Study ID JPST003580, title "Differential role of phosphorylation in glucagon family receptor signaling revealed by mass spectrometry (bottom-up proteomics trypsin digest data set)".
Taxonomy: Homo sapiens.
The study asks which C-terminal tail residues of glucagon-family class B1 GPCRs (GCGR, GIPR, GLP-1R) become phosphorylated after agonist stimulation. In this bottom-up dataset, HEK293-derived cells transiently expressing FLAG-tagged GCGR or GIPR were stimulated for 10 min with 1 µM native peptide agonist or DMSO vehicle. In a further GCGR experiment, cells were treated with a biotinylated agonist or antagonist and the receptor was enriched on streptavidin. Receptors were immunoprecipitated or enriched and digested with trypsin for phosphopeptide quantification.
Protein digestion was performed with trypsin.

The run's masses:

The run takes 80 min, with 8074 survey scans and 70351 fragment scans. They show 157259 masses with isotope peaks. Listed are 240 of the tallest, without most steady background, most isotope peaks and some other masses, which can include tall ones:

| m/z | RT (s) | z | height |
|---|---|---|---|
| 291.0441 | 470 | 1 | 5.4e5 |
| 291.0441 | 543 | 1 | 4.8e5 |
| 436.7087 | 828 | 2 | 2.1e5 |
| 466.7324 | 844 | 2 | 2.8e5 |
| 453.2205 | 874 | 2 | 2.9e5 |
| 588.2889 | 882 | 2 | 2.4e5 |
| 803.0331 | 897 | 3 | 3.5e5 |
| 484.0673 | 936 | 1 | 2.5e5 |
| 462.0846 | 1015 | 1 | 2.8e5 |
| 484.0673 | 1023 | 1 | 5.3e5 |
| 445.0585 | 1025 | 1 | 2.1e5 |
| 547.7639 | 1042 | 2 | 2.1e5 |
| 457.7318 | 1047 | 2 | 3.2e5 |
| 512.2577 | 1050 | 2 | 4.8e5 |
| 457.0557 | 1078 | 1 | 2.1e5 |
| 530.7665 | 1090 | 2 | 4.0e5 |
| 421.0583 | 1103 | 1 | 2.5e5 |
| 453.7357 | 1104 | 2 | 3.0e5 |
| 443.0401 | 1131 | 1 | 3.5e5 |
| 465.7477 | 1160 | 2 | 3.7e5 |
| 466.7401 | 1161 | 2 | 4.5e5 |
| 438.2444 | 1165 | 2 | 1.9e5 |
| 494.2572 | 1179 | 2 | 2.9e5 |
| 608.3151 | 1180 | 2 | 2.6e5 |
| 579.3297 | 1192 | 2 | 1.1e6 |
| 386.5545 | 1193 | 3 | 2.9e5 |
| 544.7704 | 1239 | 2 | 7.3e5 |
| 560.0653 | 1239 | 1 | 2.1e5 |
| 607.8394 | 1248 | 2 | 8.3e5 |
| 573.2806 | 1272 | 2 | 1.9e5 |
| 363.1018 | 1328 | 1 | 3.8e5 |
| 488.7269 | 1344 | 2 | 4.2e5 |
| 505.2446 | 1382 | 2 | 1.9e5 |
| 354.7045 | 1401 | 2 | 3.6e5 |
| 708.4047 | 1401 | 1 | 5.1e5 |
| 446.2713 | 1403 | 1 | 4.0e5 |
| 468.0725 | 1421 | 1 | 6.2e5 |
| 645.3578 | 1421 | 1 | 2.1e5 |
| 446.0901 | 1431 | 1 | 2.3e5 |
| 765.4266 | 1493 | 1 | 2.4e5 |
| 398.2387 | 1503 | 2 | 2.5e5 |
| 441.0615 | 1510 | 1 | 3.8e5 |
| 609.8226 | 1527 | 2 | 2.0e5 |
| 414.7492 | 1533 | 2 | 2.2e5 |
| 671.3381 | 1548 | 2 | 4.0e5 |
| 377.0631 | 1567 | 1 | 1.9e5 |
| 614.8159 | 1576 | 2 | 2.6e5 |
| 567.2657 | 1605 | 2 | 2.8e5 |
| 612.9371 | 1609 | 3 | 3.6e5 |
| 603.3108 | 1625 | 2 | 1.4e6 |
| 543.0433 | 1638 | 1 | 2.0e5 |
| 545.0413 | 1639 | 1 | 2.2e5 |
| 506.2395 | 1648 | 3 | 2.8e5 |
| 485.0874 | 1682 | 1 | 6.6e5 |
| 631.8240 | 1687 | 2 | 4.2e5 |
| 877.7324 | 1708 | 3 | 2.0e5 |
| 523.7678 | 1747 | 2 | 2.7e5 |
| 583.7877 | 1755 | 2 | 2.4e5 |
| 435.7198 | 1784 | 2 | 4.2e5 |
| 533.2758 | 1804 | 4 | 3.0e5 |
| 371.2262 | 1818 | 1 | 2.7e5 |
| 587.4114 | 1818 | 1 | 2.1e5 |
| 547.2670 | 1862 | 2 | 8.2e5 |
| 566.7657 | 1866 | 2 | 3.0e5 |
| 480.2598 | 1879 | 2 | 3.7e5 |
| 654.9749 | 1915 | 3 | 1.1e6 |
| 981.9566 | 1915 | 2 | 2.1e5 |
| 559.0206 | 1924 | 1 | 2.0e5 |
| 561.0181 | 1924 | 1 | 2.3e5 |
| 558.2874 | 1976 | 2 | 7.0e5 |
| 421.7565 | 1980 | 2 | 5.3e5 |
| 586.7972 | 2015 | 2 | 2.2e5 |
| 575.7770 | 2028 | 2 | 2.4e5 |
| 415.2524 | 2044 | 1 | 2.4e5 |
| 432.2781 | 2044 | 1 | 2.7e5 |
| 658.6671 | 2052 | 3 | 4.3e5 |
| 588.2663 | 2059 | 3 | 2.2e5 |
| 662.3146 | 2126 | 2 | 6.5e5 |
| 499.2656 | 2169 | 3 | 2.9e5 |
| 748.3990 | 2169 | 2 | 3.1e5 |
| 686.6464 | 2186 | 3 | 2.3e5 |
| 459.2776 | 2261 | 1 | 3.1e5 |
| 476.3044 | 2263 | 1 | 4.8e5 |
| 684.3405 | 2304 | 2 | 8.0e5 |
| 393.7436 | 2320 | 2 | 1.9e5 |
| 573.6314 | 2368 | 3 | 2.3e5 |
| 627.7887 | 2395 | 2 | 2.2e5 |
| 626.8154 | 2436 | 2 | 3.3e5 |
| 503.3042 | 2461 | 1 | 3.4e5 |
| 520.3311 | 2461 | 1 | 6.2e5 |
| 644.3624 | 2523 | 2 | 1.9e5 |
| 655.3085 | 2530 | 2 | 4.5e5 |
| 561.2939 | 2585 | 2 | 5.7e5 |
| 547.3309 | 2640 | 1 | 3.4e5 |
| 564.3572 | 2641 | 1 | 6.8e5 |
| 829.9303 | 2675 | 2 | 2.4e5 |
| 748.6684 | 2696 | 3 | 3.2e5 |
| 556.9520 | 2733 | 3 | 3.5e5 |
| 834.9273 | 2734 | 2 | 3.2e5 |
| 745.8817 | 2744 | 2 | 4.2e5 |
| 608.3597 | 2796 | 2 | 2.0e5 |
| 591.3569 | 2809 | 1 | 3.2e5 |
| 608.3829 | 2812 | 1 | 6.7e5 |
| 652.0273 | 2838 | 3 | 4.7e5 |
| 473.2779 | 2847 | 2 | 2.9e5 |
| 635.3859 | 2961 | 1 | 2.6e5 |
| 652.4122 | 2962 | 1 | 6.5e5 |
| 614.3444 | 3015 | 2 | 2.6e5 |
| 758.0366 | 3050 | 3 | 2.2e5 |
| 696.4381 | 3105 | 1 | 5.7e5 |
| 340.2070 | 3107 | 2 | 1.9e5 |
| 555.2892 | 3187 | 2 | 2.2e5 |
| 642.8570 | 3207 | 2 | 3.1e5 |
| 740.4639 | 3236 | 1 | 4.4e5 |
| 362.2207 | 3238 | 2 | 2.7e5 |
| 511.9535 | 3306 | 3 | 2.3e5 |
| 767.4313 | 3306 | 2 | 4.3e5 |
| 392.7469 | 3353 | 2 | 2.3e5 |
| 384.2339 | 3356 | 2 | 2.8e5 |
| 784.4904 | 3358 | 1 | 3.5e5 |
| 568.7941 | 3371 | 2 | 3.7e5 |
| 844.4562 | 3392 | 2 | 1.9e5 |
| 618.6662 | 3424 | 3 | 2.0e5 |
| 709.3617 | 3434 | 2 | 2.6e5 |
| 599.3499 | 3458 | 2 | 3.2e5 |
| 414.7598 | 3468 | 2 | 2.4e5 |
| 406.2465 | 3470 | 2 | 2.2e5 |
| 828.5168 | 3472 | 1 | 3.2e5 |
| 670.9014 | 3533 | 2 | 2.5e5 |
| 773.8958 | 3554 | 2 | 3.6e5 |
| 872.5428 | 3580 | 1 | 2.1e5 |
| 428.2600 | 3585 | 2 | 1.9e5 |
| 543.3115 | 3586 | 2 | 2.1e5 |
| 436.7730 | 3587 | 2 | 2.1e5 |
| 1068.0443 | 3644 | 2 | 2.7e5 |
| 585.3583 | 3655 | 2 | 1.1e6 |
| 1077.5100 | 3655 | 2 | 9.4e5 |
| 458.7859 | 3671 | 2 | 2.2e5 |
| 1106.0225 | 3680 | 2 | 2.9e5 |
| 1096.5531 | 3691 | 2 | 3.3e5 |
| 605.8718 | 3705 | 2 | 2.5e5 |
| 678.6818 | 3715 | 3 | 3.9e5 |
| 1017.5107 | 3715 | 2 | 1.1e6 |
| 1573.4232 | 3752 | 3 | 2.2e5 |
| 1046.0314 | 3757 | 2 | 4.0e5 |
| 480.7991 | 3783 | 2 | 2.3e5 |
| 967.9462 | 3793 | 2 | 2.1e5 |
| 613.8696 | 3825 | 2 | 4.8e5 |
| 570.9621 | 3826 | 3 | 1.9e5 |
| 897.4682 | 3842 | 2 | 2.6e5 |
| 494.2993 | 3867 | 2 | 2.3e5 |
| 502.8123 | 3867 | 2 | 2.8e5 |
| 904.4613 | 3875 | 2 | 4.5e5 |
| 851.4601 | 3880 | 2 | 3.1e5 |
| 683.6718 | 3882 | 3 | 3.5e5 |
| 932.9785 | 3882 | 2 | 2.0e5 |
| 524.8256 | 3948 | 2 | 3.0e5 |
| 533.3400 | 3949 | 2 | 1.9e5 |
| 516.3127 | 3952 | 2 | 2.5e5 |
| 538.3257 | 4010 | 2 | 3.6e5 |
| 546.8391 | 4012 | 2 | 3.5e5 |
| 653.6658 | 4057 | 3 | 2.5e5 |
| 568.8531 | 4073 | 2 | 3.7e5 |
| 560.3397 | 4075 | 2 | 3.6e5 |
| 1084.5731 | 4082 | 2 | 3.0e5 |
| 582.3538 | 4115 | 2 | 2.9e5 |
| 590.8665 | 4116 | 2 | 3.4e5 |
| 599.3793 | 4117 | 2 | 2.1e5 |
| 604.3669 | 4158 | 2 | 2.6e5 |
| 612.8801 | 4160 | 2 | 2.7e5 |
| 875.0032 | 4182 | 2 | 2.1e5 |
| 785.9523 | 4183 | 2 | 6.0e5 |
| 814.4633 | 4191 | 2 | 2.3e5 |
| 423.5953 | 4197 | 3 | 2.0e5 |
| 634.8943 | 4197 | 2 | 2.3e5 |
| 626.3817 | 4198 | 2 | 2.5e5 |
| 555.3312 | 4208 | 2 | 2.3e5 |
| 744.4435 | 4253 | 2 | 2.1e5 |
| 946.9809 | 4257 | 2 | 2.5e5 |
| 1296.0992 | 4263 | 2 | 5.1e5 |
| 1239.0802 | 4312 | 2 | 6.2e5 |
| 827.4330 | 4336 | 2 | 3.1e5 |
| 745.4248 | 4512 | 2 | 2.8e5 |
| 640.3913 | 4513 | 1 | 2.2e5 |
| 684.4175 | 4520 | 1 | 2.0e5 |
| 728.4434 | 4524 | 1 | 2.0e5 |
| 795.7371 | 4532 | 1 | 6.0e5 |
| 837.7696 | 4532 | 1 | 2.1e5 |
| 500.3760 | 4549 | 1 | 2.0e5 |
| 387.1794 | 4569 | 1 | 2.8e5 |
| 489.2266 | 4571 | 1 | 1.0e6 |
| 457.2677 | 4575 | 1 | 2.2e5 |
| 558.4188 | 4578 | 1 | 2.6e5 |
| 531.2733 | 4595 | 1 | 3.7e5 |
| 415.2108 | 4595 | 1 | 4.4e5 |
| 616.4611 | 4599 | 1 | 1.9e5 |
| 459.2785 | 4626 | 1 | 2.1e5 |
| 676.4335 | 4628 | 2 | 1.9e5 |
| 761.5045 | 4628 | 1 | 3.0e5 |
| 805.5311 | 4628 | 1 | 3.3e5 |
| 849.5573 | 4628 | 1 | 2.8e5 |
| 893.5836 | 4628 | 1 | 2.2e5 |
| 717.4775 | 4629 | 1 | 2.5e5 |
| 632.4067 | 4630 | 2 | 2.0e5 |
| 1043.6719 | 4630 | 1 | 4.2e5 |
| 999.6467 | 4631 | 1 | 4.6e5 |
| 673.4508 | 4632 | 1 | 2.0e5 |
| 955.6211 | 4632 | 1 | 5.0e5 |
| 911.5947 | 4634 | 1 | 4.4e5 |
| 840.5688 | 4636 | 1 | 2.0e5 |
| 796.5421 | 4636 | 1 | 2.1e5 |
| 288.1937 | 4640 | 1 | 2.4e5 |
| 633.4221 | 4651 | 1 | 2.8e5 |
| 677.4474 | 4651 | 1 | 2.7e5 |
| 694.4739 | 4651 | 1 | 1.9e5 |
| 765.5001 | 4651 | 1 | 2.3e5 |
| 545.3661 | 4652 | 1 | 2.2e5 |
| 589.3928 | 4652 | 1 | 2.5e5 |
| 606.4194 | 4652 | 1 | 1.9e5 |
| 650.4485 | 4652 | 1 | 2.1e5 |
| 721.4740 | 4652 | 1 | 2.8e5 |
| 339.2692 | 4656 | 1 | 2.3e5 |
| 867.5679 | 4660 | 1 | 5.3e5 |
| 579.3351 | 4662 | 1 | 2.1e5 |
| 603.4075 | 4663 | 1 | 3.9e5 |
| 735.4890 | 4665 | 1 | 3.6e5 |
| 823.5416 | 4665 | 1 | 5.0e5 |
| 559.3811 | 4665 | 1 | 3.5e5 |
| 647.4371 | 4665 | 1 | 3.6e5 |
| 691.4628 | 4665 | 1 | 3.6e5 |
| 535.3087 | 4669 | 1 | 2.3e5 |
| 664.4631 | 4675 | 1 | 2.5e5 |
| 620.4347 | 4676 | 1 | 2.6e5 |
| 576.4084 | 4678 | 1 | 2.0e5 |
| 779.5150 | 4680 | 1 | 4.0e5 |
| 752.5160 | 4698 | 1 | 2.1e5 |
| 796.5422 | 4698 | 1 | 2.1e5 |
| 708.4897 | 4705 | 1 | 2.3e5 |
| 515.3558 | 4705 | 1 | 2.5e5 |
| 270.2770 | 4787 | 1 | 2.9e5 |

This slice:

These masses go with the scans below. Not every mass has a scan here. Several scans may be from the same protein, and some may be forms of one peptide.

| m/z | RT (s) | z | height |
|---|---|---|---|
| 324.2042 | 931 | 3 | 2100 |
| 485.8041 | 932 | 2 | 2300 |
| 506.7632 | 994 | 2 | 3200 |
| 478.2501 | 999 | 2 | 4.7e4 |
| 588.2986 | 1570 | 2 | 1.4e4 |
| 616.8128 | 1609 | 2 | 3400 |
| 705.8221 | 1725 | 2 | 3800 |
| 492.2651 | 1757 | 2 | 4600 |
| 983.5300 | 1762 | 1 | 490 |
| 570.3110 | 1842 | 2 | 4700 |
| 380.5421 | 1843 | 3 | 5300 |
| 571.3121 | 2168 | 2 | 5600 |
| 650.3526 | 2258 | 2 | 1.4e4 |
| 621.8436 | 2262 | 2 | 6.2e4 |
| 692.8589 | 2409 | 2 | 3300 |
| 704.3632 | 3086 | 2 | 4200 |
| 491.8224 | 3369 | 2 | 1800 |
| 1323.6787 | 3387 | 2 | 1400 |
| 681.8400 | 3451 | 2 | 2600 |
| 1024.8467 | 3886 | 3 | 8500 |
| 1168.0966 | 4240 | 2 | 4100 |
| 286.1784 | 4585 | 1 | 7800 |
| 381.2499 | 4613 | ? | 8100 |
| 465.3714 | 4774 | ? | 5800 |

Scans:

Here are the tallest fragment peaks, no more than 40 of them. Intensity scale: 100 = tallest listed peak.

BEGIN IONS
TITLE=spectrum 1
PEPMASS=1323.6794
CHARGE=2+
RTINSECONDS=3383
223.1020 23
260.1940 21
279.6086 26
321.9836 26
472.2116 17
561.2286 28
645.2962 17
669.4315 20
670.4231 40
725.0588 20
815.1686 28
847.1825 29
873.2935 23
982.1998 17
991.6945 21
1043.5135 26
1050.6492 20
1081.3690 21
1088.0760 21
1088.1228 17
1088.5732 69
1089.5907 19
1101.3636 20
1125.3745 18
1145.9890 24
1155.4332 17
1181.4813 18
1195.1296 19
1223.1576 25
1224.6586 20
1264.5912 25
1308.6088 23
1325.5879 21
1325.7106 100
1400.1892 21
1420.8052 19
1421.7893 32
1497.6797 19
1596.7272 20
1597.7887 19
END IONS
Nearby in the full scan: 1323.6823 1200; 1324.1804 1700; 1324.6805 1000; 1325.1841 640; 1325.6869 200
Top candidate: [Carbamidomethyl]-GSGGGVPGGSETGGLGGPGTPGGGLPQLALK
ID confidence: 0.35
Competing matches: -
Source protein: Peroxisomal membrane protein 11B (PEX11B, O96011), if the peptide is right
Ions assigned:
260.1940  y2
472.2116  b6
669.4315  y6
1050.6492  y11
1088.0760  y25^2+
1223.1576  y29^2+
1596.7272  b20

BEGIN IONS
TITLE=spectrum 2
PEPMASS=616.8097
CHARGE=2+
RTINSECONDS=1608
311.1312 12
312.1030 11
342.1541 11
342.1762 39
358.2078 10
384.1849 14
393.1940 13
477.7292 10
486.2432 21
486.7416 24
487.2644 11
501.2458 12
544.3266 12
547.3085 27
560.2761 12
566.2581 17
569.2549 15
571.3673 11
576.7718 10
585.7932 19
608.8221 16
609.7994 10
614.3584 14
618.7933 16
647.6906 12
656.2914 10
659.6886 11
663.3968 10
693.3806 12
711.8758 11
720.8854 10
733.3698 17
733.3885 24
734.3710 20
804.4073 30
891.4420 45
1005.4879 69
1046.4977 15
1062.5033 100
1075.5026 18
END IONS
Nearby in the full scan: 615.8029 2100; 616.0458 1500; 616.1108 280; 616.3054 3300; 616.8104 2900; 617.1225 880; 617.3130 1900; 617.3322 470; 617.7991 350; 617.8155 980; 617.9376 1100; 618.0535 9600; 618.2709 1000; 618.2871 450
Top candidate: [Carbamidomethyl]-LGNSADALESAK
ID confidence: 0.75
Competing matches: -
Source protein: Peroxisomal membrane protein 11B (PEX11B, O96011), if the peptide is right
Ions assigned:
342.1762  b3
547.3085  y5
733.3698  y7
804.4073  y8
891.4420  y9
1005.4879  y10
1062.5033  y11

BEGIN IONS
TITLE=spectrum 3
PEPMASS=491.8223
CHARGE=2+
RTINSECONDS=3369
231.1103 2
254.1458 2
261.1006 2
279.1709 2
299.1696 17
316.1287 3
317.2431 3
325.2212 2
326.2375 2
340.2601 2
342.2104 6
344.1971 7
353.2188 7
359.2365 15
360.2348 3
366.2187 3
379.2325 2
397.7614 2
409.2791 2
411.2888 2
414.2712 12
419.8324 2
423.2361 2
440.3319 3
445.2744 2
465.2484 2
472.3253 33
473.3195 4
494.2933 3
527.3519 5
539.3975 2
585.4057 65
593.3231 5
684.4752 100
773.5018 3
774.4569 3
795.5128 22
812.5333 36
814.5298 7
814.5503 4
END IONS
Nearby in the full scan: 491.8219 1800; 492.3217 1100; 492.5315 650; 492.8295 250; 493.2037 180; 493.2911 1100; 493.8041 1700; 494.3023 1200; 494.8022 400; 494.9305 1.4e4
Top candidate: [Carbamidomethyl]-LQVLLLAR
ID confidence: 0.85
Competing matches: -
Source protein: Peroxisomal membrane protein 11B (PEX11B, O96011)
Ions assigned:
299.1696  b2
340.2601  LLL internal
342.2104  y3-NH3
359.2365  y3
472.3253  y4
494.2933  b4-NH3
585.4057  y5
684.4752  y6
795.5128  y7-NH3
812.5333  y7

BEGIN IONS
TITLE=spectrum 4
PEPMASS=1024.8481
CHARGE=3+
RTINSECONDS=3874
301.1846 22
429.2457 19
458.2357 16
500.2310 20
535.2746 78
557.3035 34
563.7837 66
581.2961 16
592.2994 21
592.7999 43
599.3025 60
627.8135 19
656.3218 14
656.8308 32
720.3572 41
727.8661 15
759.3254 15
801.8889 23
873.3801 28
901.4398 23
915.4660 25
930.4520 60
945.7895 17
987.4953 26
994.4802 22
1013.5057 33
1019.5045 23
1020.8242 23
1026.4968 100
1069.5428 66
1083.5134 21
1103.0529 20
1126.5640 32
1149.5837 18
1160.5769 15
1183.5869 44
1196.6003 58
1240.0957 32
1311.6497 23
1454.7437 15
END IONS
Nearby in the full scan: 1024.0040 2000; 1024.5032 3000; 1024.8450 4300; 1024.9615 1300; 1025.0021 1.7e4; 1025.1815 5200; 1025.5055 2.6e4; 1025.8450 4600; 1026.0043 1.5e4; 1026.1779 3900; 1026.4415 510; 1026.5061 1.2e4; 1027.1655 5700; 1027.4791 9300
Top candidate: [Carbamidomethyl]-EWTAKVEAIQSGSNYAYLEQLESLSAK
ID confidence: 0.35
Competing matches: -
Source protein: Lysine-specific demethylase 5A (KDM5A, P29375), if the peptide is right
Ions assigned:
301.1846  TAK internal
429.2457  y8-H2O^2+
901.4398  b7
930.4520  y17^2+
987.4953  y9-NH3
994.4802  y18^2+
1026.4968  b18-NH3^2+
1196.6003  b10-NH3

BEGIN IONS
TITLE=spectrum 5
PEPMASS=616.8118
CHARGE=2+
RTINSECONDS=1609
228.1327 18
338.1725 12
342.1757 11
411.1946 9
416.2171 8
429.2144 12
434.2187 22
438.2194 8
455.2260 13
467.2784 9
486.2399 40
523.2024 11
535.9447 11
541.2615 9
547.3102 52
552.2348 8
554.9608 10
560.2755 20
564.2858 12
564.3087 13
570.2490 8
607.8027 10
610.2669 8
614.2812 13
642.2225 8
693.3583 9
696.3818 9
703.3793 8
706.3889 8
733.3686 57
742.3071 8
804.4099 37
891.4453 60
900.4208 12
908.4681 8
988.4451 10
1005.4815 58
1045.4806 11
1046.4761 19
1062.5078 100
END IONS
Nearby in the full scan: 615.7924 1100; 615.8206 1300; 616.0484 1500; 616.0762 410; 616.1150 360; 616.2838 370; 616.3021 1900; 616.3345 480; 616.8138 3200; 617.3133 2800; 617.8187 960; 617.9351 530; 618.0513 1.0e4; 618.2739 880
Top candidate: [Carbamidomethyl]-LGNSADALESAK
ID confidence: 0.70
Competing matches: -
Source protein: Peroxisomal membrane protein 11B (PEX11B, O96011), if the peptide is right
Ions assigned:
228.1327  b2
342.1757  b3
411.1946  b4-H2O
416.2171  y4-H2O
429.2144  b4
434.2187  y4
547.3102  y5
607.8027  prec-H2O^2+
733.3686  y7
804.4099  y8
891.4453  y9
988.4451  y10-NH3
1005.4815  y10
1045.4806  y11-NH3
1062.5078  y11

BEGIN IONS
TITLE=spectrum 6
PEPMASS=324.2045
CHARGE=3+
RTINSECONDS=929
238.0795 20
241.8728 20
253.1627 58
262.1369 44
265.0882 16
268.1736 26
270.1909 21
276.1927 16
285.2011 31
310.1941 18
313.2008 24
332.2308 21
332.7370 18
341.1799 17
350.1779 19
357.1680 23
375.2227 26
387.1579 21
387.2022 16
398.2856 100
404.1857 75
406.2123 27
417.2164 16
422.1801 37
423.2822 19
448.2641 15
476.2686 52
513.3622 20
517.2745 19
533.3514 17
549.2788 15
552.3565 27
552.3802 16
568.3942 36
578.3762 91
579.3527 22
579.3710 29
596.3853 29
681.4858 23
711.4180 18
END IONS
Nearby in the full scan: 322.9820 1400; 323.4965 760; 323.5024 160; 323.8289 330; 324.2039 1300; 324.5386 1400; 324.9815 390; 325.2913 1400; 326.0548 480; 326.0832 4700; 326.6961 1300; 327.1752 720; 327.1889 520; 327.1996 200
Top candidate: IRKPTLDK
ID confidence: 0.95
Competing matches: -
Source protein: Very-long-chain 3-oxoacyl-CoA reductase (HSD17B12, Q53GQ0)
Ions assigned:
253.1627  b2-NH3
262.1369  y2
270.1909  b2
375.2227  y3
398.2856  b3
476.2686  y4
568.3942  a5
578.3762  b5-H2O
579.3527  b5-NH3
596.3853  b5

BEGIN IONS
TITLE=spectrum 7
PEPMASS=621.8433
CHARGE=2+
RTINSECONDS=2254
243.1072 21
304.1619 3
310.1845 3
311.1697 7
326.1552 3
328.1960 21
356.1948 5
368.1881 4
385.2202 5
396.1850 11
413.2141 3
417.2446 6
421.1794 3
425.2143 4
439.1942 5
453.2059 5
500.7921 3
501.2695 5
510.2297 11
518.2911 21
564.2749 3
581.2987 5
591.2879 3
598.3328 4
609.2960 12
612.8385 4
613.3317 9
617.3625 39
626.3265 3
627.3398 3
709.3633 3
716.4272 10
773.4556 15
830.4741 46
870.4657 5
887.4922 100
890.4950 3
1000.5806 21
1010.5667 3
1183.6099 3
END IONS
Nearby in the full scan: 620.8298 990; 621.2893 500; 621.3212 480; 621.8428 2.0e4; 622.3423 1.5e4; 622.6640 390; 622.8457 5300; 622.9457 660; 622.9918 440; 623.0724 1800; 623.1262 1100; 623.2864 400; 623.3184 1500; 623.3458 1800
Top candidate: AGNLGGGVVTIER
ID confidence: 0.99
Competing matches: -
Source protein: Large ribosomal subunit protein eL22 (RPL22, P35268)
Ions assigned:
243.1072  b3
304.1619  y2
328.1960  a4
356.1948  b4
385.2202  a5
396.1850  b5-NH3
413.2141  b5
417.2446  y3
453.2059  b6-NH3
500.7921  y10^2+
501.2695  y4-NH3
510.2297  b7-NH3
518.2911  y4
598.3328  a8
609.2960  b8-NH3
612.8385  prec-H2O^2+
613.3317  prec-NH3^2+
617.3625  y5
626.3265  b8
716.4272  y6
773.4556  y7
830.4741  y8
870.4657  y9-NH3
887.4922  y9
1000.5806  y10

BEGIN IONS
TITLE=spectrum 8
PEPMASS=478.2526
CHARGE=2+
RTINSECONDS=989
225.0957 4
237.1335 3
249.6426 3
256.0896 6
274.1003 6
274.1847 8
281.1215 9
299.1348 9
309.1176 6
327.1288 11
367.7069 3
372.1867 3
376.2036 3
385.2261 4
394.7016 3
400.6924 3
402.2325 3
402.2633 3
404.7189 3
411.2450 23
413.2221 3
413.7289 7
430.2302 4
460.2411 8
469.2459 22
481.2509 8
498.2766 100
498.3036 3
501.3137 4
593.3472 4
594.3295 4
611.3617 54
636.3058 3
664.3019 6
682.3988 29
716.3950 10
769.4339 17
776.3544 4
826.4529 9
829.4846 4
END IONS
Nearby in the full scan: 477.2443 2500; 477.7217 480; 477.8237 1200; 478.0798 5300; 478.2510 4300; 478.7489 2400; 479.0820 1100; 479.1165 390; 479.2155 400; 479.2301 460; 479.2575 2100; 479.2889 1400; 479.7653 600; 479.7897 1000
Top candidate: EGSALSHVR
ID confidence: 0.99
Competing matches: -
Source protein: Protein LSM12 (LSM12, Q3MHD2)
Ions assigned:
225.0957  SH internal
237.1335  HV internal
249.6426  y4^2+
256.0896  b3-H2O
274.1003  b3
274.1847  y2
327.1288  b4-H2O
404.7189  y8-H2O^2+
411.2450  y3
413.7289  y8^2+
469.2459  prec-H2O^2+
481.2509  y4-NH3
498.2766  y4
593.3472  y5-H2O
594.3295  y5-NH3
611.3617  y5
664.3019  b7-H2O
682.3988  y6
769.4339  y7
826.4529  y8

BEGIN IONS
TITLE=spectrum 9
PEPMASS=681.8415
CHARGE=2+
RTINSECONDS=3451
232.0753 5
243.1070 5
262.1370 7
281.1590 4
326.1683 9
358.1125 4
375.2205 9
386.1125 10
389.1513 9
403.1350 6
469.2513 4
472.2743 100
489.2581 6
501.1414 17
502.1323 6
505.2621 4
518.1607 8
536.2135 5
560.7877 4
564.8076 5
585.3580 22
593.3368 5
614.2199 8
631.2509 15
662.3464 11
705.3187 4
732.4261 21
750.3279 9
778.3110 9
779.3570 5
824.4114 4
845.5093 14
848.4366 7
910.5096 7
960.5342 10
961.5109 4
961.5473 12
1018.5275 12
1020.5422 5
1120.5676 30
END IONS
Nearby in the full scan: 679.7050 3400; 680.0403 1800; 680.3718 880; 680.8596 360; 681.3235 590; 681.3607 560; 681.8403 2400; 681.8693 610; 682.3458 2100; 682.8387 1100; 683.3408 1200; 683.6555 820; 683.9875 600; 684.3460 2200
Top candidate: [Carbamidomethyl]-NAC[Carbamidomethyl]DLFIPLDK
ID confidence: 0.65
Competing matches: -
Source protein: Peroxisomal membrane protein 11B (PEX11B, O96011), if the peptide is right
Ions assigned:
232.0753  AC[Carbamidomethyl] internal
243.1070  b2
262.1370  y2
326.1683  PLD internal
375.2205  y3
386.1125  b3-NH3
403.1350  b3
472.2743  y4
501.1414  b4-NH3
518.1607  b4
536.2135  C[Carbamidomethyl]DLF internal
560.7877  y9^2+
585.3580  y5
614.2199  b5-NH3
631.2509  b5
732.4261  y6
778.3110  b6
845.5093  y7
960.5342  y8
1120.5676  y9

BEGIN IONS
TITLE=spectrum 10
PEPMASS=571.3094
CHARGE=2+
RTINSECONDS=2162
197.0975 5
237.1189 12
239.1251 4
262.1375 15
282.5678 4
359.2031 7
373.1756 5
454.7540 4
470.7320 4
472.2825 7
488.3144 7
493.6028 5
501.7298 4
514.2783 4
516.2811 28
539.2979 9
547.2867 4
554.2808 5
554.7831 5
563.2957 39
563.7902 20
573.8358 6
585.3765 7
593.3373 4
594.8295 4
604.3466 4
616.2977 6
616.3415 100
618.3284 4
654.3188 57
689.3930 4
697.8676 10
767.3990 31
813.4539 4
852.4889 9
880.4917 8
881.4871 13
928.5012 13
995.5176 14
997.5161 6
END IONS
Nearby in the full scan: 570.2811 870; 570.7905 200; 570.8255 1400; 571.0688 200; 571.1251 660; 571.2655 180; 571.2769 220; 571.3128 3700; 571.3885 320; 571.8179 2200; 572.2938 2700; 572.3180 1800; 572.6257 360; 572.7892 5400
Top candidate: GRPLDDIIDK
ID confidence: 0.99
Competing matches: -
Source protein: Proteasome adapter and scaffold protein ECM29 (ECPAS, Q5VYK3)
Ions assigned:
262.1375  y2
488.3144  y4
539.2979  b5
554.2808  PLDDI internal
654.3188  b6
767.3990  b7
880.4917  b8
928.5012  y8
995.5176  b9

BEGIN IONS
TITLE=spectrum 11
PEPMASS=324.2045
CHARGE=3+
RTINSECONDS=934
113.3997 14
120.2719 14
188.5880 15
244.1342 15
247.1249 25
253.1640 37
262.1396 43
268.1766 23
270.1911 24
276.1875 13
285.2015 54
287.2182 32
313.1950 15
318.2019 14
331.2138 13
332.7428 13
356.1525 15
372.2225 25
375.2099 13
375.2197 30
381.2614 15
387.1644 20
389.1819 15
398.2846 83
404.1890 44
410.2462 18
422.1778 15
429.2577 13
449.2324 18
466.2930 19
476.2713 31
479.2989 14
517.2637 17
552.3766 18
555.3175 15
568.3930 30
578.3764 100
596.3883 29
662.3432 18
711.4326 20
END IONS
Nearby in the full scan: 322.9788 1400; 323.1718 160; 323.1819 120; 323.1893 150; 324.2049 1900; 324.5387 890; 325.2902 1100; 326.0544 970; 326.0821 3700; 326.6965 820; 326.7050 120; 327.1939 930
Same precursor as scan 6 and at about the same time. Recurring here: scan 6's b2, b3, b5, y2, y3 and y4.
Top candidate: IRKPTLDK
ID confidence: 0.99
Competing matches: -
Source protein: Very-long-chain 3-oxoacyl-CoA reductase (HSD17B12, Q53GQ0)
Ions assigned:
253.1640  b2-NH3
262.1396  y2
270.1911  b2
285.2015  RK internal
318.2019  prec-H2O^3+
375.2197  y3
381.2614  b3-NH3
398.2846  b3
429.2577  y7^2+
476.2713  y4
555.3175  y5-H2O
568.3930  a5
578.3764  b5-H2O
596.3883  b5

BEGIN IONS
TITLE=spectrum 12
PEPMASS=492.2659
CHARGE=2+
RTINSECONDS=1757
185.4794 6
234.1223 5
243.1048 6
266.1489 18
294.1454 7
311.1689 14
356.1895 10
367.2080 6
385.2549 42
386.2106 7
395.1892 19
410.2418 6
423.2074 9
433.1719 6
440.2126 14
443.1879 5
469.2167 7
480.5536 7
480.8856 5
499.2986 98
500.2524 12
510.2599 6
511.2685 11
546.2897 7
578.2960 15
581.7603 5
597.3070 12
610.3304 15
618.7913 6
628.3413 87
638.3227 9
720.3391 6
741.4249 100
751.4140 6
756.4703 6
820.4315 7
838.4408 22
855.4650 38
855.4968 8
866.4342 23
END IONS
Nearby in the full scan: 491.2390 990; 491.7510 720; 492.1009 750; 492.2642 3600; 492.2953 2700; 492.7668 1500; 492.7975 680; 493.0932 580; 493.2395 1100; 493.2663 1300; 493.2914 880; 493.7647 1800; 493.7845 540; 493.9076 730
Top candidate: [Carbamidomethyl]-ANLENPIR
ID confidence: 0.90
Competing matches: -
Source protein: Pyruvate dehydrogenase protein X component, mitochondrial (PDHX, O00330)
Ions assigned:
243.1048  b2
356.1895  b3
385.2549  y3
499.2986  y4
610.3304  y5-H2O
628.3413  y5
741.4249  y6
838.4408  y7-NH3
855.4650  y7

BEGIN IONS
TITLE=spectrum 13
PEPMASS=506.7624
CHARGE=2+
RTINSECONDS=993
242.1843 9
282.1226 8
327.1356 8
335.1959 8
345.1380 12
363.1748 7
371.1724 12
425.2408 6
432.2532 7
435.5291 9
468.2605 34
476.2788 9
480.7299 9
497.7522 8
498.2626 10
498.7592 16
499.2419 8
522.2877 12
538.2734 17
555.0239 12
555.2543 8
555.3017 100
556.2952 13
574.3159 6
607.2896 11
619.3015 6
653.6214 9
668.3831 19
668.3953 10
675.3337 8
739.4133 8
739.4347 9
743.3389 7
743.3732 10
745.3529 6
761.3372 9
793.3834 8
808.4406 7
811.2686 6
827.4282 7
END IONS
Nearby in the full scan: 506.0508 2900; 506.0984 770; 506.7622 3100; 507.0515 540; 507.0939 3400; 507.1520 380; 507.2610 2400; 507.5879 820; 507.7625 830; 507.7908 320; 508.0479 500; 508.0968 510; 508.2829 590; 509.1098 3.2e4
Compared with scan 8, this peptide measures about 57.02 Da heavier. Moved by the same mass: that scan's y3 to 468.2605, y4 to 555.3017, y5 to 668.3831, y6 to 739.4133.
Top candidate: EGSALSH[Carbamidomethyl]VR
ID confidence: 0.65
Competing matches: -
Source protein: Protein LSM12 (LSM12, Q3MHD2), if the peptide is right
Ions assigned:
327.1356  b4-H2O
345.1380  b4
468.2605  y3
497.7522  prec-H2O^2+
538.2734  y4-NH3
555.3017  y4
668.3831  y5
739.4133  y6
808.4406  y7-H2O

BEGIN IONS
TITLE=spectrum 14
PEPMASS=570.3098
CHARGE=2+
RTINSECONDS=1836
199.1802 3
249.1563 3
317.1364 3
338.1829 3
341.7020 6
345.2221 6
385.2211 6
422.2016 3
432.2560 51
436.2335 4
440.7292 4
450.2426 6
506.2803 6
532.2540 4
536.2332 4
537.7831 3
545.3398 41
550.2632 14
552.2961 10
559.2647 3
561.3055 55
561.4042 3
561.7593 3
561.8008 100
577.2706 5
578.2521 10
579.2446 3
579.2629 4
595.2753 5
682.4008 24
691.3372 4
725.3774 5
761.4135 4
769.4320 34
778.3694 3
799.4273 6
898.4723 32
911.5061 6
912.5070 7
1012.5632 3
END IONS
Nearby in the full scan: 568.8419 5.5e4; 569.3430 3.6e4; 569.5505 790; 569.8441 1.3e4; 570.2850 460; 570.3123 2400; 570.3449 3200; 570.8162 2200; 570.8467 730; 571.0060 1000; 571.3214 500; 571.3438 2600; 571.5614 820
Top candidate: QLESHLSLGR
ID confidence: 0.99
Competing matches: -
Source protein: Peroxisomal membrane protein 11B (PEX11B, O96011)
Ions assigned:
338.1829  SHL internal
341.7020  y6^2+
345.2221  y3
385.2211  y7^2+
432.2560  y4
440.7292  y8-H2O^2+
506.2803  y9^2+
545.3398  y5
561.3055  prec-H2O^2+
561.8008  prec-NH3^2+
577.2706  b5-H2O
578.2521  b5-NH3
595.2753  b5
682.4008  y6
691.3372  b6-NH3
769.4320  y7
778.3694  b7-NH3
898.4723  y8

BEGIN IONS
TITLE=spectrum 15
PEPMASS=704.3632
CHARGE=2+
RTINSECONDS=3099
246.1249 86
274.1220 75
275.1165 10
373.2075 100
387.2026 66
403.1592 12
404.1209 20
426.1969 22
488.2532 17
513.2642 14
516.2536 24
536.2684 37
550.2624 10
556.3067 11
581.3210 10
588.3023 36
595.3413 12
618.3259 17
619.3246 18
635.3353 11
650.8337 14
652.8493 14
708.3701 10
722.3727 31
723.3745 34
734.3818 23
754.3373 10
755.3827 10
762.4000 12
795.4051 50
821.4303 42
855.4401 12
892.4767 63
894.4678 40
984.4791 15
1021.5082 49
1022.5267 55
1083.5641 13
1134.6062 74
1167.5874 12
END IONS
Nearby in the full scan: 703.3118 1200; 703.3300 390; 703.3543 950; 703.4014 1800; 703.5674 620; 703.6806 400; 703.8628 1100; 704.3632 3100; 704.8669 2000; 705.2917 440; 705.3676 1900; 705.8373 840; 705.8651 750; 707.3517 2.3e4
Top candidate: C[Carbamidomethyl]LLEAVSVYPEK
ID confidence: 0.99
Competing matches: -
Source protein: Proteasome adapter and scaffold protein ECM29 (ECPAS, Q5VYK3)
Ions assigned:
246.1249  a2
274.1220  b2
373.2075  y3
387.2026  b3
488.2532  a4
516.2536  b4
536.2684  y4
635.3353  y5
722.3727  y6
755.3827  b7-H2O
821.4303  y7
892.4767  y8
1021.5082  y9
1134.6062  y10

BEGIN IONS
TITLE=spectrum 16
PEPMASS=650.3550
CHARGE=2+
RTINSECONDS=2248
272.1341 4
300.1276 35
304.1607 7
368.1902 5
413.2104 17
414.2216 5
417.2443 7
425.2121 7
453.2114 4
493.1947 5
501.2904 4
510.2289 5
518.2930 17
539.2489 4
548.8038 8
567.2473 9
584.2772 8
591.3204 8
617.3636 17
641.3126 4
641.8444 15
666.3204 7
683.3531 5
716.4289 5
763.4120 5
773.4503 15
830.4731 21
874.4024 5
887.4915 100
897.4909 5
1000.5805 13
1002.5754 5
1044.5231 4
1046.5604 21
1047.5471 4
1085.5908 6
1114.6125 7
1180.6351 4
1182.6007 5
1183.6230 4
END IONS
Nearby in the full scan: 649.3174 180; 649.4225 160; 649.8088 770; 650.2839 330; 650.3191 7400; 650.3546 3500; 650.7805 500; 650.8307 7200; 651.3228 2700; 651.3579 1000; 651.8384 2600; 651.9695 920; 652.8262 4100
Relative to scan 7, the neutral mass is about 57.02 Da heavier. The peaks in common include that scan's y3, y4, y5, y6, y7, y8, y9 and y10. Shifted by that mass: that scan's b3 to 300.1276, b4 to 413.2104, b8 to 683.3531.
Top candidate: [Carbamidomethyl]-AGNLGGGVVTIER
ID confidence: 0.70
Competing matches: -
Source protein: Large ribosomal subunit protein eL22 (RPL22, P35268), if the peptide is right
Ions assigned:
272.1341  a3
300.1276  b3
304.1607  y2
413.2104  b4
417.2443  y3
453.2114  b5-NH3
510.2289  b6-NH3
518.2930  y4
548.8038  y11-H2O^2+
567.2473  b7-NH3
584.2772  b7
617.3636  y5
641.8444  prec-NH3^2+
666.3204  b8-NH3
683.3531  b8
716.4289  y6
773.4503  y7
830.4731  y8
887.4915  y9
1000.5805  y10
1114.6125  y11

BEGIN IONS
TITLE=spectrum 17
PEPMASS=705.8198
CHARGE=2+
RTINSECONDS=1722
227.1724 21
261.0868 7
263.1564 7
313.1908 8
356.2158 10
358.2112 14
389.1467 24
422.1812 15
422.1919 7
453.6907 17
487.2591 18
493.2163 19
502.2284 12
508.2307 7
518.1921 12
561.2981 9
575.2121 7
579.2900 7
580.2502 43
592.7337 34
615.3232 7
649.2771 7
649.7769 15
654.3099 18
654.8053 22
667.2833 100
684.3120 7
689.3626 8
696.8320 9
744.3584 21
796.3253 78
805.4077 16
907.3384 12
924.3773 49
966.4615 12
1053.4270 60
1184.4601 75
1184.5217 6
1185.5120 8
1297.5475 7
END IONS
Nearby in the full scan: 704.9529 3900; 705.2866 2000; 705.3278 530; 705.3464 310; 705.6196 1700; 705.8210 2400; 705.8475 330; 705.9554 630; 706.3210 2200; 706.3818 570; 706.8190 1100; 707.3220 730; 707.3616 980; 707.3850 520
Top candidate: LLMEQESSAC[Carbamidomethyl]SR
ID confidence: 0.99
Competing matches: -
Source protein: Peroxisomal membrane protein 11B (PEX11B, O96011)
Ions assigned:
227.1724  b2
358.2112  b3
389.1467  MEQ internal
422.1812  y3
453.6907  y8-H2O^2+
487.2591  b4
493.2163  y4
502.2284  LMEQ internal
518.1921  MEQE internal
580.2502  y5
592.7337  y10^2+
615.3232  b5
649.2771  y11^2+
667.2833  y6
744.3584  b6
796.3253  y7
924.3773  y8
1053.4270  y9
1184.4601  y10
1297.5475  y11

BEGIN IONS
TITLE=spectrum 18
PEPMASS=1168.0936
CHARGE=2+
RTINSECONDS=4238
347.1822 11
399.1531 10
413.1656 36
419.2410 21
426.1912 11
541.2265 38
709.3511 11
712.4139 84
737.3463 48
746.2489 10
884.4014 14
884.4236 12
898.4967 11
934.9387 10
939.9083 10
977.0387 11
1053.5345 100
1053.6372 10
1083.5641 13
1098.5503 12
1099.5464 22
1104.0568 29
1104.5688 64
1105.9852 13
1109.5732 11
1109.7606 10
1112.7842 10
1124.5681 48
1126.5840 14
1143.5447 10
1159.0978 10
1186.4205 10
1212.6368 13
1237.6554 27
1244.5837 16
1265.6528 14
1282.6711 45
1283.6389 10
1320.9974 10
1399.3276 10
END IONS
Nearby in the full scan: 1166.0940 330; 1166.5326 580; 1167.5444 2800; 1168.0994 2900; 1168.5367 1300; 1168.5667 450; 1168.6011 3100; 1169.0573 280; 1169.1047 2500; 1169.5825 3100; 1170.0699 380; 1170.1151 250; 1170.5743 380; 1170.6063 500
Top candidate: GAPAEDPVFTILAPEDPPVPFR
ID confidence: 0.90
Competing matches: -
Source protein: UPF0449 protein C19orf25 (C19orf25, Q9UFG5)
Ions assigned:
413.1656  PAED internal
419.2410  y3
426.1912  b5
541.2265  b6
709.3511  a8
712.4139  y6
737.3463  b8
884.4236  b9
1053.5345  y9
1098.5503  b11
1104.0568  y20^2+
1124.5681  y10
1159.0978  prec-H2O^2+
1237.6554  y11
1282.6711  b13

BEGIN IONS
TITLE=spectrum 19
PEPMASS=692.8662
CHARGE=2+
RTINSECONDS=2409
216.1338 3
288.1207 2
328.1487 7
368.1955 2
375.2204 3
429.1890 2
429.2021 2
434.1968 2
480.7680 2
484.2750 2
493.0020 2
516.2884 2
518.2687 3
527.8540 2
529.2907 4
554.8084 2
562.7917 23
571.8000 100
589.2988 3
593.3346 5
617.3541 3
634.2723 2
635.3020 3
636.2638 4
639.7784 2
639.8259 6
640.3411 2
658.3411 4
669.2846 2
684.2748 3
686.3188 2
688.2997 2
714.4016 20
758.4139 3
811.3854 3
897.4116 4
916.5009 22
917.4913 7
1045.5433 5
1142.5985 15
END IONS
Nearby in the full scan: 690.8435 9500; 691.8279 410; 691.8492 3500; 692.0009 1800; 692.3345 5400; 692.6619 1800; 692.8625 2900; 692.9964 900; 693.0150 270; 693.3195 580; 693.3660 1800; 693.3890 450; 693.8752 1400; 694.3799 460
Top candidate: EIPETTPIEEVK
ID confidence: 0.99
Competing matches: -
Source protein: La-related protein 4 (LARP4, Q71RC2)
Ions assigned:
328.1487  PET internal
375.2204  y3
429.2021  PETT internal
562.7917  y10-H2O^2+
571.8000  y10^2+
617.3541  y5
714.4016  y6
916.5009  y8
1045.5433  y9
1142.5985  y10

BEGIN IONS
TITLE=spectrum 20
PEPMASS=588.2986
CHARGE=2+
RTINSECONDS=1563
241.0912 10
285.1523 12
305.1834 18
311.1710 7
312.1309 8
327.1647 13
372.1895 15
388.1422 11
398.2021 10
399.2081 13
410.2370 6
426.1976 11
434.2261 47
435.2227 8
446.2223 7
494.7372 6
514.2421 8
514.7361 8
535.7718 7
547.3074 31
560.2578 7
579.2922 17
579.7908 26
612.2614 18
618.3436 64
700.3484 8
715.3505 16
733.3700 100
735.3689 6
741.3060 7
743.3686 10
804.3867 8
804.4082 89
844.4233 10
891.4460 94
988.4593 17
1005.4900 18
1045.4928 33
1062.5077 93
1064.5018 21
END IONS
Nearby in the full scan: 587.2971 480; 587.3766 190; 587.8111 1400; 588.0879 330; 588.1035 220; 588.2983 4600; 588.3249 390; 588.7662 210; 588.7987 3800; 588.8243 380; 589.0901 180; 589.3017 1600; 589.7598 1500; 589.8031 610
Top candidate: LGNSADALESAK
ID confidence: 0.99
Competing matches: -
Source protein: Peroxisomal membrane protein 11B (PEX11B, O96011)
Ions assigned:
285.1523  b3
305.1834  y3
372.1895  b4
426.1976  b5-NH3
434.2261  y4
446.2223  y9^2+
494.7372  y10-NH3^2+
547.3074  y5
579.2922  prec-H2O^2+
579.7908  prec-NH3^2+
612.2614  b7-NH3
618.3436  y6
715.3505  y7-H2O
733.3700  y7
804.4082  y8
891.4460  y9
988.4593  y10-NH3
1005.4900  y10
1045.4928  y11-NH3
1062.5077  y11

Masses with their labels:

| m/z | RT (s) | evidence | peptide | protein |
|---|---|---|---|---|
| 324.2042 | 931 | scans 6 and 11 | IRKPTLDK | HSD17B12 |
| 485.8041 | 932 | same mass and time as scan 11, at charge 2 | IRKPTLDK | HSD17B12 |
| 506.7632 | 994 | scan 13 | EGSALSH[Carbamidomethyl]VR (uncertain) | LSM12, if the peptide is right |
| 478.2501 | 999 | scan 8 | EGSALSHVR | LSM12 |
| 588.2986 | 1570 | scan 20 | LGNSADALESAK | PEX11B |
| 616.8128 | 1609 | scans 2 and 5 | [Carbamidomethyl]-LGNSADALESAK (uncertain) | PEX11B, if the peptide is right |
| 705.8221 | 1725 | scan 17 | LLMEQESSAC[Carbamidomethyl]SR | PEX11B |
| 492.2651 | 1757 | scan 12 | [Carbamidomethyl]-ANLENPIR | PDHX |
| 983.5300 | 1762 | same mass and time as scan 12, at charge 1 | [Carbamidomethyl]-ANLENPIR | PDHX |
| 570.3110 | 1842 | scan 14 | QLESHLSLGR | PEX11B |
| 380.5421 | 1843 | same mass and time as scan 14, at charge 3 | QLESHLSLGR | PEX11B |
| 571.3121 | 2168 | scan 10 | GRPLDDIIDK | ECPAS |
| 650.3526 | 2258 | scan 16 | [Carbamidomethyl]-AGNLGGGVVTIER (uncertain) | RPL22, if the peptide is right |
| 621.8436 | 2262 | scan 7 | AGNLGGGVVTIER | RPL22 |
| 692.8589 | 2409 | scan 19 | EIPETTPIEEVK | LARP4 |
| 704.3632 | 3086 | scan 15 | C[Carbamidomethyl]LLEAVSVYPEK | ECPAS |
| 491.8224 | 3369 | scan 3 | [Carbamidomethyl]-LQVLLLAR | PEX11B |
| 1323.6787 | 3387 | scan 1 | [Carbamidomethyl]-GSGGGVPGGSETGGLGGPGTPGGGLPQLALK (only a guess) | PEX11B, if the peptide is right |
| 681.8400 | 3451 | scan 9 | [Carbamidomethyl]-NAC[Carbamidomethyl]DLFIPLDK (uncertain) | PEX11B, if the peptide is right |
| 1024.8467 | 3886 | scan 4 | [Carbamidomethyl]-EWTAKVEAIQSGSNYAYLEQLESLSAK (only a guess) | KDM5A, if the peptide is right |
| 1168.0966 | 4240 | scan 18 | GAPAEDPVFTILAPEDPPVPFR | C19orf25 |
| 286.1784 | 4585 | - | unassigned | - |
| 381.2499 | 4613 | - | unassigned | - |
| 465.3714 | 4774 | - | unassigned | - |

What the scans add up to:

- Scans 3, 14, 17 and 20: 4 peptides of Peroxisomal membrane protein 11B (PEX11B, O96011). These scans cover residues 47-56, 61-72, 144-155 and 192-199 of its 259 residues. Scans 1, 2, 5 and 9 may belong here too.
- Scans 10 and 15: 2 peptides of Proteasome adapter and scaffold protein ECM29 (ECPAS, Q5VYK3). These scans cover residues 675-686 and 1192-1201 of its 1845 residues.